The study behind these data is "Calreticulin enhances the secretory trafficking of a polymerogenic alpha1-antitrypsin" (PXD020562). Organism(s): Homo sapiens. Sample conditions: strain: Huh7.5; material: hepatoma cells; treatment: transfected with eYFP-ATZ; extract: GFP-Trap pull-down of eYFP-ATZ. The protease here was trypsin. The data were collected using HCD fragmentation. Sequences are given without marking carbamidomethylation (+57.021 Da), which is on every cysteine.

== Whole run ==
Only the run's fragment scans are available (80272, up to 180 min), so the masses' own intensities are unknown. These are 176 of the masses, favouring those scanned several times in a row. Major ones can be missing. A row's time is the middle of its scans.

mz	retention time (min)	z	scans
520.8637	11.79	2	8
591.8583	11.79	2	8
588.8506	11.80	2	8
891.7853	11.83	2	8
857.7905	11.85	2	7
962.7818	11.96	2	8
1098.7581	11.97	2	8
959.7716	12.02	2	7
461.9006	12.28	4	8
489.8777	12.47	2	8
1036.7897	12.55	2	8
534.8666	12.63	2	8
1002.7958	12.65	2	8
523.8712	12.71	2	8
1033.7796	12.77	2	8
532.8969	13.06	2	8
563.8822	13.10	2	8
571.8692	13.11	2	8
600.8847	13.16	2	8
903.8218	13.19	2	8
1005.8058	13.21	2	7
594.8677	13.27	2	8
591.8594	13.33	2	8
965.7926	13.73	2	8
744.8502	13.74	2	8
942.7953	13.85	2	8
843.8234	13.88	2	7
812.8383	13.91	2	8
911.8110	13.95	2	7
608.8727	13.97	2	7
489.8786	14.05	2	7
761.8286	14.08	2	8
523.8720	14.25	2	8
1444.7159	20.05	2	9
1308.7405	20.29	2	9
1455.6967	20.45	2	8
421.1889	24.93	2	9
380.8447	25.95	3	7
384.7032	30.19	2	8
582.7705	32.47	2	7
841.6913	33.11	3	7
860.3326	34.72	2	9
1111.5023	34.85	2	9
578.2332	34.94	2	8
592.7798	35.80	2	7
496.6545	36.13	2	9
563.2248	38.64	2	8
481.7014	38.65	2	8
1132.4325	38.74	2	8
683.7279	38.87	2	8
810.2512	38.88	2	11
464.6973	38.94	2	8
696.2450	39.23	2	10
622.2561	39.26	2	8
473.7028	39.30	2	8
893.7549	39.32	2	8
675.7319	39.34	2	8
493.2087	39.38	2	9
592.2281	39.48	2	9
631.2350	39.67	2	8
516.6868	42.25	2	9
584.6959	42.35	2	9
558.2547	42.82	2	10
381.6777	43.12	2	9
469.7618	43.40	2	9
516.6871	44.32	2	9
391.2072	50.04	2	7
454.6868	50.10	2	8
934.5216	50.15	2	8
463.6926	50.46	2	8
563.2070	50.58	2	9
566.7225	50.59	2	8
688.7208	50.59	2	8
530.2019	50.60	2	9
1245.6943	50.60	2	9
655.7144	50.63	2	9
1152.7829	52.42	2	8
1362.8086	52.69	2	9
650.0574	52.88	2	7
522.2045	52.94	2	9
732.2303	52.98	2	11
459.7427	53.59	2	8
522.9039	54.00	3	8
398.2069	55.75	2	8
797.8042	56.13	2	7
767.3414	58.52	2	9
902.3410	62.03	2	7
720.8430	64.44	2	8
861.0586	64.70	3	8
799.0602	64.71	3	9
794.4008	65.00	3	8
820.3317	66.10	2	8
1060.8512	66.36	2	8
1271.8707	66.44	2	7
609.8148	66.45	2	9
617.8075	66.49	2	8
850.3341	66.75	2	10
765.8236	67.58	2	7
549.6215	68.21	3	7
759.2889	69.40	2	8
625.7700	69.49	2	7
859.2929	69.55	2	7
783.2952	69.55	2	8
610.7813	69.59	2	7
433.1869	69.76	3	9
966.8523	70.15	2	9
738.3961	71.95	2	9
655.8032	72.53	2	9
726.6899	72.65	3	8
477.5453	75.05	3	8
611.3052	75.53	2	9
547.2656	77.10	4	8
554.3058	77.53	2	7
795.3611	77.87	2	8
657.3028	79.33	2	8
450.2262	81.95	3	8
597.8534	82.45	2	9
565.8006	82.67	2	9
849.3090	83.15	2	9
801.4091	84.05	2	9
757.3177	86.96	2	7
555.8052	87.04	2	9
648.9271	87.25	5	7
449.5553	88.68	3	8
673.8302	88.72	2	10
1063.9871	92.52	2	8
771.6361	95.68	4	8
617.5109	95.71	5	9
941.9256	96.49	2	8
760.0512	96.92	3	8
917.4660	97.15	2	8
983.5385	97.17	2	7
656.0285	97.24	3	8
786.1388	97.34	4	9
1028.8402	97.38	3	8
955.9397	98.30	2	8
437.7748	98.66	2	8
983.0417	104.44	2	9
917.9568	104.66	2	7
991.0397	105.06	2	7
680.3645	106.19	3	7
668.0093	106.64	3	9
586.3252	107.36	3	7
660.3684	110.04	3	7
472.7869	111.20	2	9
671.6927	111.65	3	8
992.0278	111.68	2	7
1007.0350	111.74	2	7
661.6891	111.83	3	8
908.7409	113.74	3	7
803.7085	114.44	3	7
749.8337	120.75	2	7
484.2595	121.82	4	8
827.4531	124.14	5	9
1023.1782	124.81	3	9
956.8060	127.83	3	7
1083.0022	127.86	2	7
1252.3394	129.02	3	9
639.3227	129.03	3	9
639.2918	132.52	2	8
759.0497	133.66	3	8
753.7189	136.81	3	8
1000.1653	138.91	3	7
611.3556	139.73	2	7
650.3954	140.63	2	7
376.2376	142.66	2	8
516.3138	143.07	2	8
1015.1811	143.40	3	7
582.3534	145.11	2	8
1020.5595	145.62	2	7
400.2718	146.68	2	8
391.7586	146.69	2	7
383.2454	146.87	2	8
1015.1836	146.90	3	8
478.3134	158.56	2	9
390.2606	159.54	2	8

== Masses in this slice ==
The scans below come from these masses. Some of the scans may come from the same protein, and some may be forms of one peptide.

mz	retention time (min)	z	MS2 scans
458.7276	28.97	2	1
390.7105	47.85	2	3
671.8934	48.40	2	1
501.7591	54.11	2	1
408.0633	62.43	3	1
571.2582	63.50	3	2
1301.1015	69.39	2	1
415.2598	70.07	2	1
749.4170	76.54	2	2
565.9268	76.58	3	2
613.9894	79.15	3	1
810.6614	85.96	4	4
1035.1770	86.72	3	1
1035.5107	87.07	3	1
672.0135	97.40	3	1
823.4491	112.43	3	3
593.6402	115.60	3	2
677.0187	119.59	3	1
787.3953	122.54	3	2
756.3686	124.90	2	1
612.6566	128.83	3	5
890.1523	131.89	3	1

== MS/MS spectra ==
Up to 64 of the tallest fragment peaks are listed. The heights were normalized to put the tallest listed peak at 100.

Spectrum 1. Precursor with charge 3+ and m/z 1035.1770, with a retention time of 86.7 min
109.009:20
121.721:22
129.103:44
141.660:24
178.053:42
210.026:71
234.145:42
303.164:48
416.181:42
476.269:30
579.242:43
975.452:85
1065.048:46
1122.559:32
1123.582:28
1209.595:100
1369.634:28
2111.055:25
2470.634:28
Fragment ions: 234.145 is y2, 476.269 is y4, 1122.559 is y11, 1209.595 is y12, 1065.048 is y21^2, 416.181 is b4, 579.242 is b5, 975.452 is b9, 1369.634 is b13, 129.103 is y1-H2O, 2111.055 is y21-H2O
ID: TGQEYKPGNPPAEIGQNISSNSSASILESK - 0.90

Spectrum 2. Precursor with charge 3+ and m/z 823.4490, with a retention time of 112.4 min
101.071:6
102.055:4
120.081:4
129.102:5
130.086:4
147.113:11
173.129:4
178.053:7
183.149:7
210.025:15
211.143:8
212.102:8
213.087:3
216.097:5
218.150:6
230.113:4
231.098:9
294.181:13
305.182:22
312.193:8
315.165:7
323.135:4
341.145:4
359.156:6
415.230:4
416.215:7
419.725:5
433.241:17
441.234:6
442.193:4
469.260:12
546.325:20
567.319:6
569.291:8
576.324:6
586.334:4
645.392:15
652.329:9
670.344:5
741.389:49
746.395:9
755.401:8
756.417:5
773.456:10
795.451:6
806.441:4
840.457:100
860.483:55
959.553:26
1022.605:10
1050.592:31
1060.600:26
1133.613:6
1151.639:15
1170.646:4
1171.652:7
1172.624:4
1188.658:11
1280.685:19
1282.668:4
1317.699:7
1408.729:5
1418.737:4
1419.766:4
Fragment ions: 147.113 is y1, 218.150 is y2, 305.182 is y3, 433.241 is y4, 546.325 is y5, 645.392 is y6, 773.456 is y7, 860.483 is y8, 959.553 is y9, 1060.600 is y10, 1188.658 is y11, 1317.699 is y12, 1418.737 is y13, 741.389 is b7, 840.457 is b8, 469.260 is b9^2, 1050.592 is b10, 1151.639 is b11, 576.324 is b11^2, 1280.685 is b12, 755.401 is b14^2, 129.102 is y1-H2O, 130.086 is y1-NH3, 415.230 is y4-H2O, 416.215 is y4-NH3, 756.417 is y7-NH3, 1170.646 is y11-H2O, 806.441 is y15-NH3^2, 567.319 is b11-H2O^2, 746.395 is b14-H2O^2, 1022.605 is a10, 183.149 is int(PL-CO), 211.143 is int(PL), 212.102 is int(QT-H2O), 213.087 is int(TE-H2O), 216.097 is int(SQ), 230.113 is int(QT), 231.098 is int(TE), 294.181 is int(PLT-H2O), 312.193 is int(PLT), 315.165 is int(VSQ), 341.145 is int(TEQ-H2O), 359.156 is int(TEQ), 441.234 is int(PLTE), 569.291 is int(PLTEQ), 670.344 is int(PLTEQT), 101.071 is imm(Q), 102.055 is imm(E)
ID: VALRGEDVPLTEQTVSQVLQSAK - 0.99

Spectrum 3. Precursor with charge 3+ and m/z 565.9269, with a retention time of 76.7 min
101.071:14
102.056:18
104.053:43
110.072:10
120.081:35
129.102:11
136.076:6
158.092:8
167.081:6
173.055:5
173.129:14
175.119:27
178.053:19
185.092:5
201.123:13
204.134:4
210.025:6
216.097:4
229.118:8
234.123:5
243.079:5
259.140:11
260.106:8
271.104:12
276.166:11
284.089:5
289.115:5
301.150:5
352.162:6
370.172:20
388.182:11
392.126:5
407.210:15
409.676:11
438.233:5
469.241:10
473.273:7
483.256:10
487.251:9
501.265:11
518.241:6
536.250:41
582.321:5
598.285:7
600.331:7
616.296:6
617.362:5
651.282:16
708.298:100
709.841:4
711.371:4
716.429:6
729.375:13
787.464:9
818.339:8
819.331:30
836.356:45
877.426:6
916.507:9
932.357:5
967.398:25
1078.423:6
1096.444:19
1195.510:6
Fragment ions: 175.119 is y1, 276.166 is y2, 407.210 is y3, 536.250 is y4, 651.282 is y5, 708.298 is y6, 836.356 is y7, 967.398 is y8, 1096.444 is y9, 1195.510 is y10, 201.123 is b2, 501.265 is b6, 600.331 is b7, 729.375 is b8, 158.092 is y1-NH3, 259.140 is y2-NH3, 518.241 is y4-H2O, 818.339 is y7-H2O, 819.331 is y7-NH3, 409.676 is y7-H2O^2, 1078.423 is y9-H2O, 483.256 is b6-H2O, 582.321 is b7-H2O, 711.371 is b8-H2O, 173.129 is a2, 473.273 is a6, 173.055 is int(GD), 229.118 is int(VE), 260.106 is int(MQ), 289.115 is int(SGGS), 301.150 is int(GGSV), 101.071 is imm(Q), 102.056 is imm(E), 104.053 is imm(M)
ID: ISGGSVVEMQGDEMTR - 0.99

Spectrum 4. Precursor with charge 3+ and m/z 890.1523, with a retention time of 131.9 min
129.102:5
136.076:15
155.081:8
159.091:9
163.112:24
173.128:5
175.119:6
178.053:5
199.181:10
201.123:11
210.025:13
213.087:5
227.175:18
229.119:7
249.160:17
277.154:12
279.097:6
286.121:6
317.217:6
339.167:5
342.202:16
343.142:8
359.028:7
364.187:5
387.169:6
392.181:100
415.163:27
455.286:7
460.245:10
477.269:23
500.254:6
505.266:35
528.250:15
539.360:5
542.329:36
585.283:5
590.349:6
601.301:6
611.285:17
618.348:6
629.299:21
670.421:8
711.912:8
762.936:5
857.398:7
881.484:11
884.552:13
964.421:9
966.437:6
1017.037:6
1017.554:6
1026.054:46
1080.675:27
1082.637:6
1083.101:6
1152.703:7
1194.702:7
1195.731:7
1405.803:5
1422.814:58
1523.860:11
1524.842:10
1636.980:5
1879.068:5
Fragment ions: 317.217 is y3, 542.329 is y5, 670.421 is y6, 884.552 is y8, 1080.675 is y10, 1422.814 is y13, 711.912 is y13^2, 1523.860 is y14, 1026.054 is y19^2, 277.154 is b2, 392.181 is b3, 505.266 is b4, 618.348 is b5, 129.102 is y1-H2O, 1017.037 is y19-H2O^2, 249.160 is a2, 364.187 is a3, 477.269 is a4, 155.081 is int(PG), 173.128 is int(VT-CO), 199.181 is int(IL-CO), 201.123 is int(VT), 227.175 is int(IL), 229.119 is int(DI), 279.097 is int(YD), 286.121 is int(PGM), 342.202 is int(DIL), 343.142 is int(PMN), 415.163 is int(PGME), 528.250 is int(PGMEL), 629.299 is int(PGMELT), 136.076 is imm(Y)
ID: LYDILPGMELTPMNPVTLKPQGIK - 0.99

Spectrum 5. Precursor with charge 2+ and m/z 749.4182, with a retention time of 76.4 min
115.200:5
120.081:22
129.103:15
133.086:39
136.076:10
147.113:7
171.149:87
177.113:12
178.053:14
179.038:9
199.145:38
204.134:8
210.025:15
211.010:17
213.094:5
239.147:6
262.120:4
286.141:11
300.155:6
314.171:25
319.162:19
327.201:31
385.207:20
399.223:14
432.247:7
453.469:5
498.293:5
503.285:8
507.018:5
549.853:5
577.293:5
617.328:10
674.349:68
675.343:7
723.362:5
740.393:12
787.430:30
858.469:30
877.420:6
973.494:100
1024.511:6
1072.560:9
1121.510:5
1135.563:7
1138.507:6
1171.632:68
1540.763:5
Fragment ions: 147.113 is y1, 204.134 is y2, 319.162 is y3, 432.247 is y4, 503.285 is y5, 617.328 is y6, 674.349 is y7, 787.430 is y8, 858.469 is y9, 973.494 is y10, 1072.560 is y11, 1171.632 is y12, 498.293 is b10^2, 129.103 is y1-H2O, 171.149 is int(VV-CO), 199.145 is int(VV), 286.141 is int(VDA), 300.155 is int(DAL), 314.171 is int(VVD), 385.207 is int(VVDA), 399.223 is int(VDAL)
ID: LGRVVDALGNAIDGK - 0.99

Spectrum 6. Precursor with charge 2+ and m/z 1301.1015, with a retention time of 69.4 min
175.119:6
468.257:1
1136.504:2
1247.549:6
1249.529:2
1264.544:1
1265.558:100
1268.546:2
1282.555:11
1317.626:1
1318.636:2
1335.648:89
Fragment ions: none
ID: unknown

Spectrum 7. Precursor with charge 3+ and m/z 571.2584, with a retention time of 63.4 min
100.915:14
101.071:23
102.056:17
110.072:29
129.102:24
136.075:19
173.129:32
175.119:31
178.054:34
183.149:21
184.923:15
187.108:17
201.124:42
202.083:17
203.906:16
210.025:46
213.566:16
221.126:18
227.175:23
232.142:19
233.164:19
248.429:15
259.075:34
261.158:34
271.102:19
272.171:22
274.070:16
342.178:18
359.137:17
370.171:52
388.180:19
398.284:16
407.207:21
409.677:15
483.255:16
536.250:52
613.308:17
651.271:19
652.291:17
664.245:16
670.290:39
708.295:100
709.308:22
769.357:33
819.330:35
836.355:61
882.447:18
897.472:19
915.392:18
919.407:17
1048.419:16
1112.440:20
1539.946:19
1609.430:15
Against scan 3, this peptide measures about 15.99 Da heavier. Shared peaks include that scan's b2, y1, y3, y4, y5, y6 and y7. Moved by the same mass: scan 3's y9 to 1112.440.
Fragment ions: 175.119 is y1, 407.207 is y3, 536.250 is y4, 651.271 is y5, 708.295 is y6, 836.355 is y7, 1112.440 is y9, 201.124 is b2, 819.330 is y7-NH3, 409.677 is y7-H2O^2, 483.255 is b6-H2O, 173.129 is a2, 202.083 is int(SGG), 101.071 is imm(Q), 102.056 is imm(E)
ID: ISGGSVVEM[Oxidation]QGDEMTR - 0.99

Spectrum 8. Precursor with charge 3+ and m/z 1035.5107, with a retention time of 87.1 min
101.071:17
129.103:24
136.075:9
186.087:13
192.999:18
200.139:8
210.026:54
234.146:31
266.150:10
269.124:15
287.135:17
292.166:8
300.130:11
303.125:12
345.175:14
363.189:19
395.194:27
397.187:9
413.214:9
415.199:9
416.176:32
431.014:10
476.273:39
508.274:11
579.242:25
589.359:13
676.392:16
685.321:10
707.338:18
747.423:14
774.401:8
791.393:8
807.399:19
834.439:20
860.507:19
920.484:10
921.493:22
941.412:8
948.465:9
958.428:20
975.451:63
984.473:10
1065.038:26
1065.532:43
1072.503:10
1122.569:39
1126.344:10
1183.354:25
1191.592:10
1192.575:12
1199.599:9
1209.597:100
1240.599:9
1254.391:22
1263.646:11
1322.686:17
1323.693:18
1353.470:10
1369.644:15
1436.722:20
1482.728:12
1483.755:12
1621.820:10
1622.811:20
Compared with scan 1, this peptide measures about 1.00 Da heavier. The peaks in common include that scan's b4, b5, b9, b13, y2, y4, y11 and y12. Moved by the same mass, divided by the ion's charge: scan 1's y21^2 to 1065.532.
Fragment ions: 234.146 is y2, 363.189 is y3, 476.273 is y4, 589.359 is y5, 676.392 is y6, 747.423 is y7, 921.493 is y9, 1122.569 is y11, 1209.597 is y12, 1322.686 is y13, 1436.722 is y14, 1622.811 is y16, 1065.532 is y21^2, 1199.599 is y24^2, 1263.646 is y25^2, 287.135 is b3, 416.176 is b4, 579.242 is b5, 707.338 is b6, 975.451 is b9, 1072.503 is b10, 1240.599 is b12, 1369.644 is b13, 685.321 is b13^2, 1482.728 is b14, 948.465 is b18^2, 129.103 is y1-H2O, 345.175 is y3-H2O, 1191.592 is y12-H2O, 1192.575 is y12-NH3, 269.124 is b3-H2O, 958.428 is b9-NH3, 186.087 is int(GQ), 266.150 is int(PPA), 292.166 is int(YK), 395.194 is int(PPAE), 101.071 is imm(Q), 136.075 is imm(Y), 1323.693 is y13 iso1
ID: TGQEYKPGNPPAEIGQ[Deamidated]NISSNSSASILESK - 0.60 or TGQEYKPGNPPAEIGQN[Deamidated]ISSNSSASILESK - 0.20 or TGQEYKPGNPPAEIGQNISSNSSASILESK via the M+1 peak - 0.20

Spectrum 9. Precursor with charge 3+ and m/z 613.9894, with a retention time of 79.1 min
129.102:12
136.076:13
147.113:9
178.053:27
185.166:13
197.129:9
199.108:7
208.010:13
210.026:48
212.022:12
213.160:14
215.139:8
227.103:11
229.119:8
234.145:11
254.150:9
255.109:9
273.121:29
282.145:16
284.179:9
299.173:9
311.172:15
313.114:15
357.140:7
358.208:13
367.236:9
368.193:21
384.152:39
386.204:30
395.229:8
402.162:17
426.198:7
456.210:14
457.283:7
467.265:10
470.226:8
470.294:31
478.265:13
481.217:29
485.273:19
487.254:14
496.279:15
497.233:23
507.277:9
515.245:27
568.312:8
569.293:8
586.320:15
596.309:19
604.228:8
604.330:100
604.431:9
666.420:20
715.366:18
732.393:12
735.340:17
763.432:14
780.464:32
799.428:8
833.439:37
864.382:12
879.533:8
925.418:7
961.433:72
Fragment ions: 147.113 is y1, 735.340 is y6, 864.382 is y7, 961.433 is y8, 481.217 is y8^2, 470.294 is b4, 284.179 is b5^2, 666.420 is b6, 780.464 is b7, 879.533 is b8, 129.102 is y1-H2O, 763.432 is b7-NH3, 311.172 is int(PVN), 426.198 is int(PEAQ)
ID: KEVIPVNVPEAQEEMK - 0.99

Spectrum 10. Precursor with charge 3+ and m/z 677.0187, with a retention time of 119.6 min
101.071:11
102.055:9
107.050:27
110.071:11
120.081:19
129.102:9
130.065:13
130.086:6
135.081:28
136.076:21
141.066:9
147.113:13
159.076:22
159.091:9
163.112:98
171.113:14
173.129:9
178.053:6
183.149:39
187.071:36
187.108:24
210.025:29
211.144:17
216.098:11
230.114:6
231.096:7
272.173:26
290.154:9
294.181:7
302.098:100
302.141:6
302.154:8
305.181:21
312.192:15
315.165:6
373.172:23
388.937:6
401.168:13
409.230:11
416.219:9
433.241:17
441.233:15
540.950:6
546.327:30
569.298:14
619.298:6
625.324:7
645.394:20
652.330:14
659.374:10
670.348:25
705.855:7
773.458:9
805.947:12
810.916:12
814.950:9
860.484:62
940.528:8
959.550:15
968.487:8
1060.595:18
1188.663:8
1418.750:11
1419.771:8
Relative to scan 2, this peptide measures about 439.29 Da lighter. Recurring here: that scan's y5, y6, y7, y8, y9, y10, y11 and y13. Shifted by that mass: that scan's b7 to 302.098 (b3 here), b8 to 401.168 (b4 here).
Fragment ions: 147.113 is y1, 305.181 is y3, 433.241 is y4, 546.327 is y5, 645.394 is y6, 773.458 is y7, 860.484 is y8, 959.550 is y9, 1060.595 is y10, 1188.663 is y11, 1418.750 is y13, 814.950 is y15^2, 187.071 is b2, 302.098 is b3, 401.168 is b4, 129.102 is y1-H2O, 130.086 is y1-NH3, 416.219 is y4-NH3, 805.947 is y15-H2O^2, 159.076 is a2, 373.172 is a4, 294.181 is int(PLT-H2O), 312.192 is int(PLT), 315.165 is int(VSQ), 441.233 is int(PLTE), 101.071 is imm(Q), 102.055 is imm(E)
ID: GEDVPLTEQTVSQVLQSAK - 0.99

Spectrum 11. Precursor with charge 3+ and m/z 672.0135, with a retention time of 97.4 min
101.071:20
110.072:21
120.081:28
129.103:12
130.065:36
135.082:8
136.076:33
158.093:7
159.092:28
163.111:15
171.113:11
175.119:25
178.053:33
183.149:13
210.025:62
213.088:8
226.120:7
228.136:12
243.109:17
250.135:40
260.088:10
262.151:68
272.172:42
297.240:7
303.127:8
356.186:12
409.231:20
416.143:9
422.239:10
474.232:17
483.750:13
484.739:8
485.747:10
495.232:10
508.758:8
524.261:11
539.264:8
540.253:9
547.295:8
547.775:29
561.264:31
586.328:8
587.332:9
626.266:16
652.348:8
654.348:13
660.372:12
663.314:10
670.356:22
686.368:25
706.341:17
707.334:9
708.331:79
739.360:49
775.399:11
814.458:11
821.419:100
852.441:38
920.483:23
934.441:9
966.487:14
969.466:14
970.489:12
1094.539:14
Fragment ions: 175.119 is y1, 262.151 is y2, 474.232 is y4, 561.264 is y5, 708.331 is y6, 821.419 is y7, 920.483 is y8, 626.266 is b6, 739.360 is b7, 852.441 is b8, 966.487 is b9, 483.750 is b9^2, 1094.539 is b10, 547.775 is b10^2, 158.093 is y1-NH3, 686.368 is y12-NH3^2, 539.264 is b10-NH3^2, 213.088 is int(PD), 228.136 is int(IN), 243.109 is int(NQ), 101.071 is imm(Q), 110.072 is imm(H), 120.081 is imm(F)
ID: MTGHQALINQVLFSPDSR - 0.99

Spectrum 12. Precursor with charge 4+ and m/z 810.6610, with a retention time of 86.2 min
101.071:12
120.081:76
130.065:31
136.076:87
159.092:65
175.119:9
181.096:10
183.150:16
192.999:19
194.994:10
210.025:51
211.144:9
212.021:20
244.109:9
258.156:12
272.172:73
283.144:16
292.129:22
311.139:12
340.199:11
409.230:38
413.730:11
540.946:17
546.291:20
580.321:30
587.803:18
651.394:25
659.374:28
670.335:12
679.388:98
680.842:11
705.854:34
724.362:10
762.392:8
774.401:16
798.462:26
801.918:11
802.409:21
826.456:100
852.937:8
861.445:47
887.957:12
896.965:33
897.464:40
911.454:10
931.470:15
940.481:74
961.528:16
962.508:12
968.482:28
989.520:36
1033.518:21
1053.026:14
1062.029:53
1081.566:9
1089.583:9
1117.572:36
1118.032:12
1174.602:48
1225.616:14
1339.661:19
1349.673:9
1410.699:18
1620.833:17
Fragment ions: 175.119 is y1, 181.096 is y3^2, 1339.661 is y13, 670.335 is y13^2, 1410.699 is y14, 705.854 is y14^2, 580.321 is b7, 1117.572 is b13-H2O, 940.481 is b23-H2O^2, 1033.518 is b25-NH3^2, 101.071 is imm(Q)
ID: GLPGTPGTDGPKGASGPAGPPGAQGPPGLQGM[Oxidation]PGER via the M+3 peak - 0.35 or none of these - 0.65

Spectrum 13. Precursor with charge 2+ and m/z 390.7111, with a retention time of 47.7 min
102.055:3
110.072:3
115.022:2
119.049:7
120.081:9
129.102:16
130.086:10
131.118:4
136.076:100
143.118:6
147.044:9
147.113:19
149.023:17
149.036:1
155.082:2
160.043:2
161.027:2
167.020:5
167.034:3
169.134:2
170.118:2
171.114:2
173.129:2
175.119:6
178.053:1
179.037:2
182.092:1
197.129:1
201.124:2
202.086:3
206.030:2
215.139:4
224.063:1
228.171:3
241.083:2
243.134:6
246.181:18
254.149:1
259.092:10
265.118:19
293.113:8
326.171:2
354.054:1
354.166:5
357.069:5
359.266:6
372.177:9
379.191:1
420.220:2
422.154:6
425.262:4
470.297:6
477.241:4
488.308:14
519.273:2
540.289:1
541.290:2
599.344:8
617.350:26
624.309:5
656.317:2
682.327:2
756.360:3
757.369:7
Fragment ions: none
ID: unidentified

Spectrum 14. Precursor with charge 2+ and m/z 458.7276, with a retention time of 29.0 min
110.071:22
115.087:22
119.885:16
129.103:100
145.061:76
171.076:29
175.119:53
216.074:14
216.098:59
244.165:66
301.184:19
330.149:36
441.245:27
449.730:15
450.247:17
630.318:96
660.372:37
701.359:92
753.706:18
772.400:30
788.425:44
Fragment ions: 244.165 is y2, 301.184 is y3, 630.318 is y7, 701.359 is y8, 772.400 is y9, 145.061 is b2, 216.098 is b3, 129.103 is y1-H2O, 441.245 is y5-H2O
ID: SGAAGNSAGPK - 0.99

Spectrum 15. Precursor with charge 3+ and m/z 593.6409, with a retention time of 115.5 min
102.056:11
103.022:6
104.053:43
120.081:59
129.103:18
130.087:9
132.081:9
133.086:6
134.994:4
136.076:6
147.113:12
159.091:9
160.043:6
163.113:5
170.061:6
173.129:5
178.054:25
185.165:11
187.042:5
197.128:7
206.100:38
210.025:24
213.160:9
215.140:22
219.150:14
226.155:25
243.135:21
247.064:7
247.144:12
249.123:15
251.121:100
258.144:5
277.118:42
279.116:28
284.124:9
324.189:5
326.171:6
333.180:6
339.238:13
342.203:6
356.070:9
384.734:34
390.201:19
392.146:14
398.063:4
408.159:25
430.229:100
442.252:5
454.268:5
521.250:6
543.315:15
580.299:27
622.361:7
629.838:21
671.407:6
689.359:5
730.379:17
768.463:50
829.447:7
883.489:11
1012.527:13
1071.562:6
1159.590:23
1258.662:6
Fragment ions: 147.113 is y1, 333.180 is y3, 430.229 is y4, 543.315 is y5, 671.407 is y6, 768.463 is y7, 384.734 is y7^2, 883.489 is y8, 442.252 is y8^2, 1012.527 is y9, 1159.590 is y10, 580.299 is y10^2, 1258.662 is y11, 629.838 is y11^2, 279.116 is b2, 408.159 is b3, 521.250 is b4, 129.103 is y1-H2O, 130.087 is y1-NH3, 258.144 is y2-H2O, 251.121 is a2, 185.165 is int(IV-CO), 213.160 is int(IV), 215.140 is int(EI-CO), 219.150 is int(VF-CO), 226.155 is int(PK), 243.135 is int(EI), 247.144 is int(VF), 249.123 is int(FE-CO), 277.118 is int(FE), 284.124 is int(PGE), 324.189 is int(EIV-H2O), 339.238 is int(PKI), 342.203 is int(EIV), 390.201 is int(FEI), 392.146 is int(FED), 454.268 is int(DPKI), 102.056 is imm(E), 104.053 is imm(M), 120.081 is imm(F)
ID: MFEIVFEDPKIPGEK - 0.99

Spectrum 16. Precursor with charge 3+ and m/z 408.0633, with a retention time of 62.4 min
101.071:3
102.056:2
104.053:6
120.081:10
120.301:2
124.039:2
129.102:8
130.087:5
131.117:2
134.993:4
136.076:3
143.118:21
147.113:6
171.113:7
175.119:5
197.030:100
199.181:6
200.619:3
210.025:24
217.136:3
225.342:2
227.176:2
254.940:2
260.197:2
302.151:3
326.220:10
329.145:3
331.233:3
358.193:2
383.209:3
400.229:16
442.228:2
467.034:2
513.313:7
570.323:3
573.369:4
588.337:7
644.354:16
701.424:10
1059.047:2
Fragment ions: none
ID: no reliable match

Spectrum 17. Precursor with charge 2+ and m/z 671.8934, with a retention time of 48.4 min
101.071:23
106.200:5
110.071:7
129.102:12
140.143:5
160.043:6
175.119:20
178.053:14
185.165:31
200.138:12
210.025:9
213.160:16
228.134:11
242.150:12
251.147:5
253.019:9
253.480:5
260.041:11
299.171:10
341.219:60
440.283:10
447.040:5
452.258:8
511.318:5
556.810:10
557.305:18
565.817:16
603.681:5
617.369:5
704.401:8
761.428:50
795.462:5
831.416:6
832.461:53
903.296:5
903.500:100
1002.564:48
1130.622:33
Fragment ions: 175.119 is y1, 617.369 is y5, 704.401 is y6, 761.428 is y7, 832.461 is y8, 903.500 is y9, 452.258 is y9^2, 1002.564 is y10, 1130.622 is y11, 565.817 is y11^2, 213.160 is b2, 341.219 is b3, 440.283 is b4, 511.318 is b5, 556.810 is y11-H2O^2, 557.305 is y11-NH3^2, 185.165 is a2, 200.138 is int(QV-CO), 228.134 is int(QV), 242.150 is int(IQ), 299.171 is int(QVA), 101.071 is imm(Q)
ID: VIQVAAGSSNLKR - 0.99

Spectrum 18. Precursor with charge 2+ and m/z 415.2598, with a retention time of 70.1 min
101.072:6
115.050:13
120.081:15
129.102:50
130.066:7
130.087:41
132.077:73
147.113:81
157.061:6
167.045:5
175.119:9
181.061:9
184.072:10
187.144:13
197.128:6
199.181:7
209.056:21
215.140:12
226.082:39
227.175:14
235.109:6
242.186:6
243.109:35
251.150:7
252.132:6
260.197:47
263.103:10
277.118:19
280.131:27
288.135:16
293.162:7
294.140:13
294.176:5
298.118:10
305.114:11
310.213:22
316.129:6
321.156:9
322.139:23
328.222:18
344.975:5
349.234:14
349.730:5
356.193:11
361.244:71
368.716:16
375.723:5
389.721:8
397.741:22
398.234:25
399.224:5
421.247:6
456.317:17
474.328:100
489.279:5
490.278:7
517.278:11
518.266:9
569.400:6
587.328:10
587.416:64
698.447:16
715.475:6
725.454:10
Fragment ions: 147.113 is y1, 260.197 is y2, 361.244 is y3, 474.328 is y4, 587.416 is y5, 715.475 is y6, 243.109 is b2, 356.193 is b3, 129.102 is y1-H2O, 130.087 is y1-NH3, 242.186 is y2-H2O, 456.317 is y4-H2O, 569.400 is y5-H2O, 698.447 is y6-NH3, 349.234 is y6-H2O^2, 226.082 is b2-NH3, 187.144 is int(LT-CO), 197.128 is int(LT-H2O), 199.181 is int(LL-CO), 215.140 is int(LT), 227.175 is int(LL), 310.213 is int(LLT-H2O), 328.222 is int(LLT), 101.072 is imm(Q)
ID: NQLLTLK - 0.99

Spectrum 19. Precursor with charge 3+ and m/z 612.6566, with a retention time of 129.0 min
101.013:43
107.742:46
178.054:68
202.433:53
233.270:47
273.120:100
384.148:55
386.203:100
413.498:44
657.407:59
Fragment ions: none
ID: no reliable match

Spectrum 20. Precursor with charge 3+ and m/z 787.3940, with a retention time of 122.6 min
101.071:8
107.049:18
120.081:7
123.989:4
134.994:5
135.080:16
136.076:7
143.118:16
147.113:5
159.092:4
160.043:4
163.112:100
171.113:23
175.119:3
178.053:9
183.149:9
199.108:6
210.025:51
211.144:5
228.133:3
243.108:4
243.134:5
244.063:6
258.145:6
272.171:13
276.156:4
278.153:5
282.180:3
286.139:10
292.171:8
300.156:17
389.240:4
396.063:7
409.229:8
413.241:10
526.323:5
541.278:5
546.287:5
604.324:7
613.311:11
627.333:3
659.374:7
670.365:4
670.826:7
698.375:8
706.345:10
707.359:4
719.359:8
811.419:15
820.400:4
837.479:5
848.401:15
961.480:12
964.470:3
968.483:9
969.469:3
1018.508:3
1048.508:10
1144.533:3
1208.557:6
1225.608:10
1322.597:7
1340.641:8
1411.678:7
Fragment ions: 147.113 is y1, 276.156 is y2, 389.240 is y3, 604.324 is y5, 719.359 is y6, 848.401 is y7, 961.480 is y8, 1048.508 is y9, 1208.557 is y10, 1322.597 is y11, 171.113 is b2, 300.156 is b3, 413.241 is b4, 526.323 is b5, 698.375 is b7, 258.145 is y2-H2O, 143.118 is a2, 286.139 is int(LGD), 101.071 is imm(Q)
ID: AVELLGDIVQNCSLEDSQIEK - 0.99

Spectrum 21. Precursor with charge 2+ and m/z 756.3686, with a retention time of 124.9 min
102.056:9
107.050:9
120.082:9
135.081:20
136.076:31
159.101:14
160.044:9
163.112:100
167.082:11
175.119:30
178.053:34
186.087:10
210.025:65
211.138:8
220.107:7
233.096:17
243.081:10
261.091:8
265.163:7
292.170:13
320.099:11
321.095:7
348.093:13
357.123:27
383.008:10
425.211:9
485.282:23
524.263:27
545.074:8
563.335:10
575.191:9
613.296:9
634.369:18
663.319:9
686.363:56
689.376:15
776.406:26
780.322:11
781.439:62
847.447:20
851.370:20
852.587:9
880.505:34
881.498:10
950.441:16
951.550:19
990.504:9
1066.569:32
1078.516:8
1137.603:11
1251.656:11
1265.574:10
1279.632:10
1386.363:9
Fragment ions: 175.119 is y1, 563.335 is y4, 634.369 is y5, 781.439 is y6, 880.505 is y7, 951.550 is y8, 1066.569 is y9, 1137.603 is y10, 1251.656 is y11, 261.091 is b2, 243.081 is b2-H2O, 357.123 is b3-H2O, 102.056 is a1, 233.096 is a2, 120.082 is imm(F)
ID: EMNADAVFAFQLR - 0.99

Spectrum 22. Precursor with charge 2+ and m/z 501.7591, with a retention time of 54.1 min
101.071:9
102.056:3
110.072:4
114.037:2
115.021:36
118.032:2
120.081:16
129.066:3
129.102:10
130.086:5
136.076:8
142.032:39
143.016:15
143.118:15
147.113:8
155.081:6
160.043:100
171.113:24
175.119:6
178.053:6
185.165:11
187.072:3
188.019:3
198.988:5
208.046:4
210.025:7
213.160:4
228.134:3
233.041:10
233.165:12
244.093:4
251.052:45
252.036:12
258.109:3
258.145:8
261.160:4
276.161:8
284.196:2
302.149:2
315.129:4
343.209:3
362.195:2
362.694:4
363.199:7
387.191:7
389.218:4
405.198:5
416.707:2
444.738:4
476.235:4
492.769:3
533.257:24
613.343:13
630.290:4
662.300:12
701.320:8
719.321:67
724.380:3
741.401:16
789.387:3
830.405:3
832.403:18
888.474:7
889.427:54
Fragment ions: 147.113 is y1, 405.198 is y3, 476.235 is y4, 533.257 is y5, 662.300 is y6, 719.321 is y7, 832.403 is y8, 416.707 is y8^2, 889.427 is y9, 171.113 is b2, 284.196 is b3, 129.102 is y1-H2O, 130.086 is y1-NH3, 258.145 is y2-H2O, 387.191 is y3-H2O, 143.118 is a2, 228.134 is int(GLG), 244.093 is int(GEG), 258.109 is int(EGA), 315.129 is int(GEGA), 102.056 is imm(E)
ID: LGLGEGAEEK - 0.99

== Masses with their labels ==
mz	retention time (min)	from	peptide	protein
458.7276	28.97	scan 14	SGAAGNSAGPK	NDRG1
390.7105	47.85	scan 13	unlabelled	-
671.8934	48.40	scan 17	VIQVAAGSSNLKR	ALDH2
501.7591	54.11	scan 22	LGLGEGAEEK	RCC1
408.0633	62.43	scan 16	unlabelled	-
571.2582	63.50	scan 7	ISGGSVVEM[Oxidation]QGDEMTR	IDH1
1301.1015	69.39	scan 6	unlabelled	-
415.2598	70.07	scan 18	NQLLTLK	TBCE
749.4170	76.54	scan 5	LGRVVDALGNAIDGK	ATP5F1A
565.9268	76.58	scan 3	ISGGSVVEMQGDEMTR	IDH1
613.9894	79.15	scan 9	KEVIPVNVPEAQEEMK	EPRS1
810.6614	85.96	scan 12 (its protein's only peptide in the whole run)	GLPGTPGTDGPKGASGPAGPPGAQGPPGLQGM[Oxidation]PGER via the M+3 peak (only a guess)	COL2A1, if the peptide is right (rests on one peptide)
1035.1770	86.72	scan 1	TGQEYKPGNPPAEIGQNISSNSSASILESK	EPRS1
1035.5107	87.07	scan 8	TGQEYKPGNPPAEIGQ[Deamidated]NISSNSSASILESK (modification uncertain)	EPRS1
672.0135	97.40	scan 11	MTGHQALINQVLFSPDSR	NLE1
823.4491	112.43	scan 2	VALRGEDVPLTEQTVSQVLQSAK	COPZ1
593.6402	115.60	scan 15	MFEIVFEDPKIPGEK	EPRS1
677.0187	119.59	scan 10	GEDVPLTEQTVSQVLQSAK	COPZ1
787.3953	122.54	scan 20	AVELLGDIVQNCSLEDSQIEK	UQCRC1
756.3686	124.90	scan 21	EMNADAVFAFQLR	PAPSS2
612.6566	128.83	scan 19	unlabelled	-
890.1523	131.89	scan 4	LYDILPGMELTPMNPVTLKPQGIK	A1CF

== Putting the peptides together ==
- Scans 1, 8, 9 and 15: 3 peptides of Bifunctional glutamate/proline--tRNA ligase (EPRS1, P07814). These scans cover residues 513-528, 795-824 and 1251-1265 of its 1512 residues.
- Scans 2 and 10: 2 peptides of Coatomer subunit zeta-1 (COPZ1, P61923). These scans cover residues 146-168 of its 177 residues.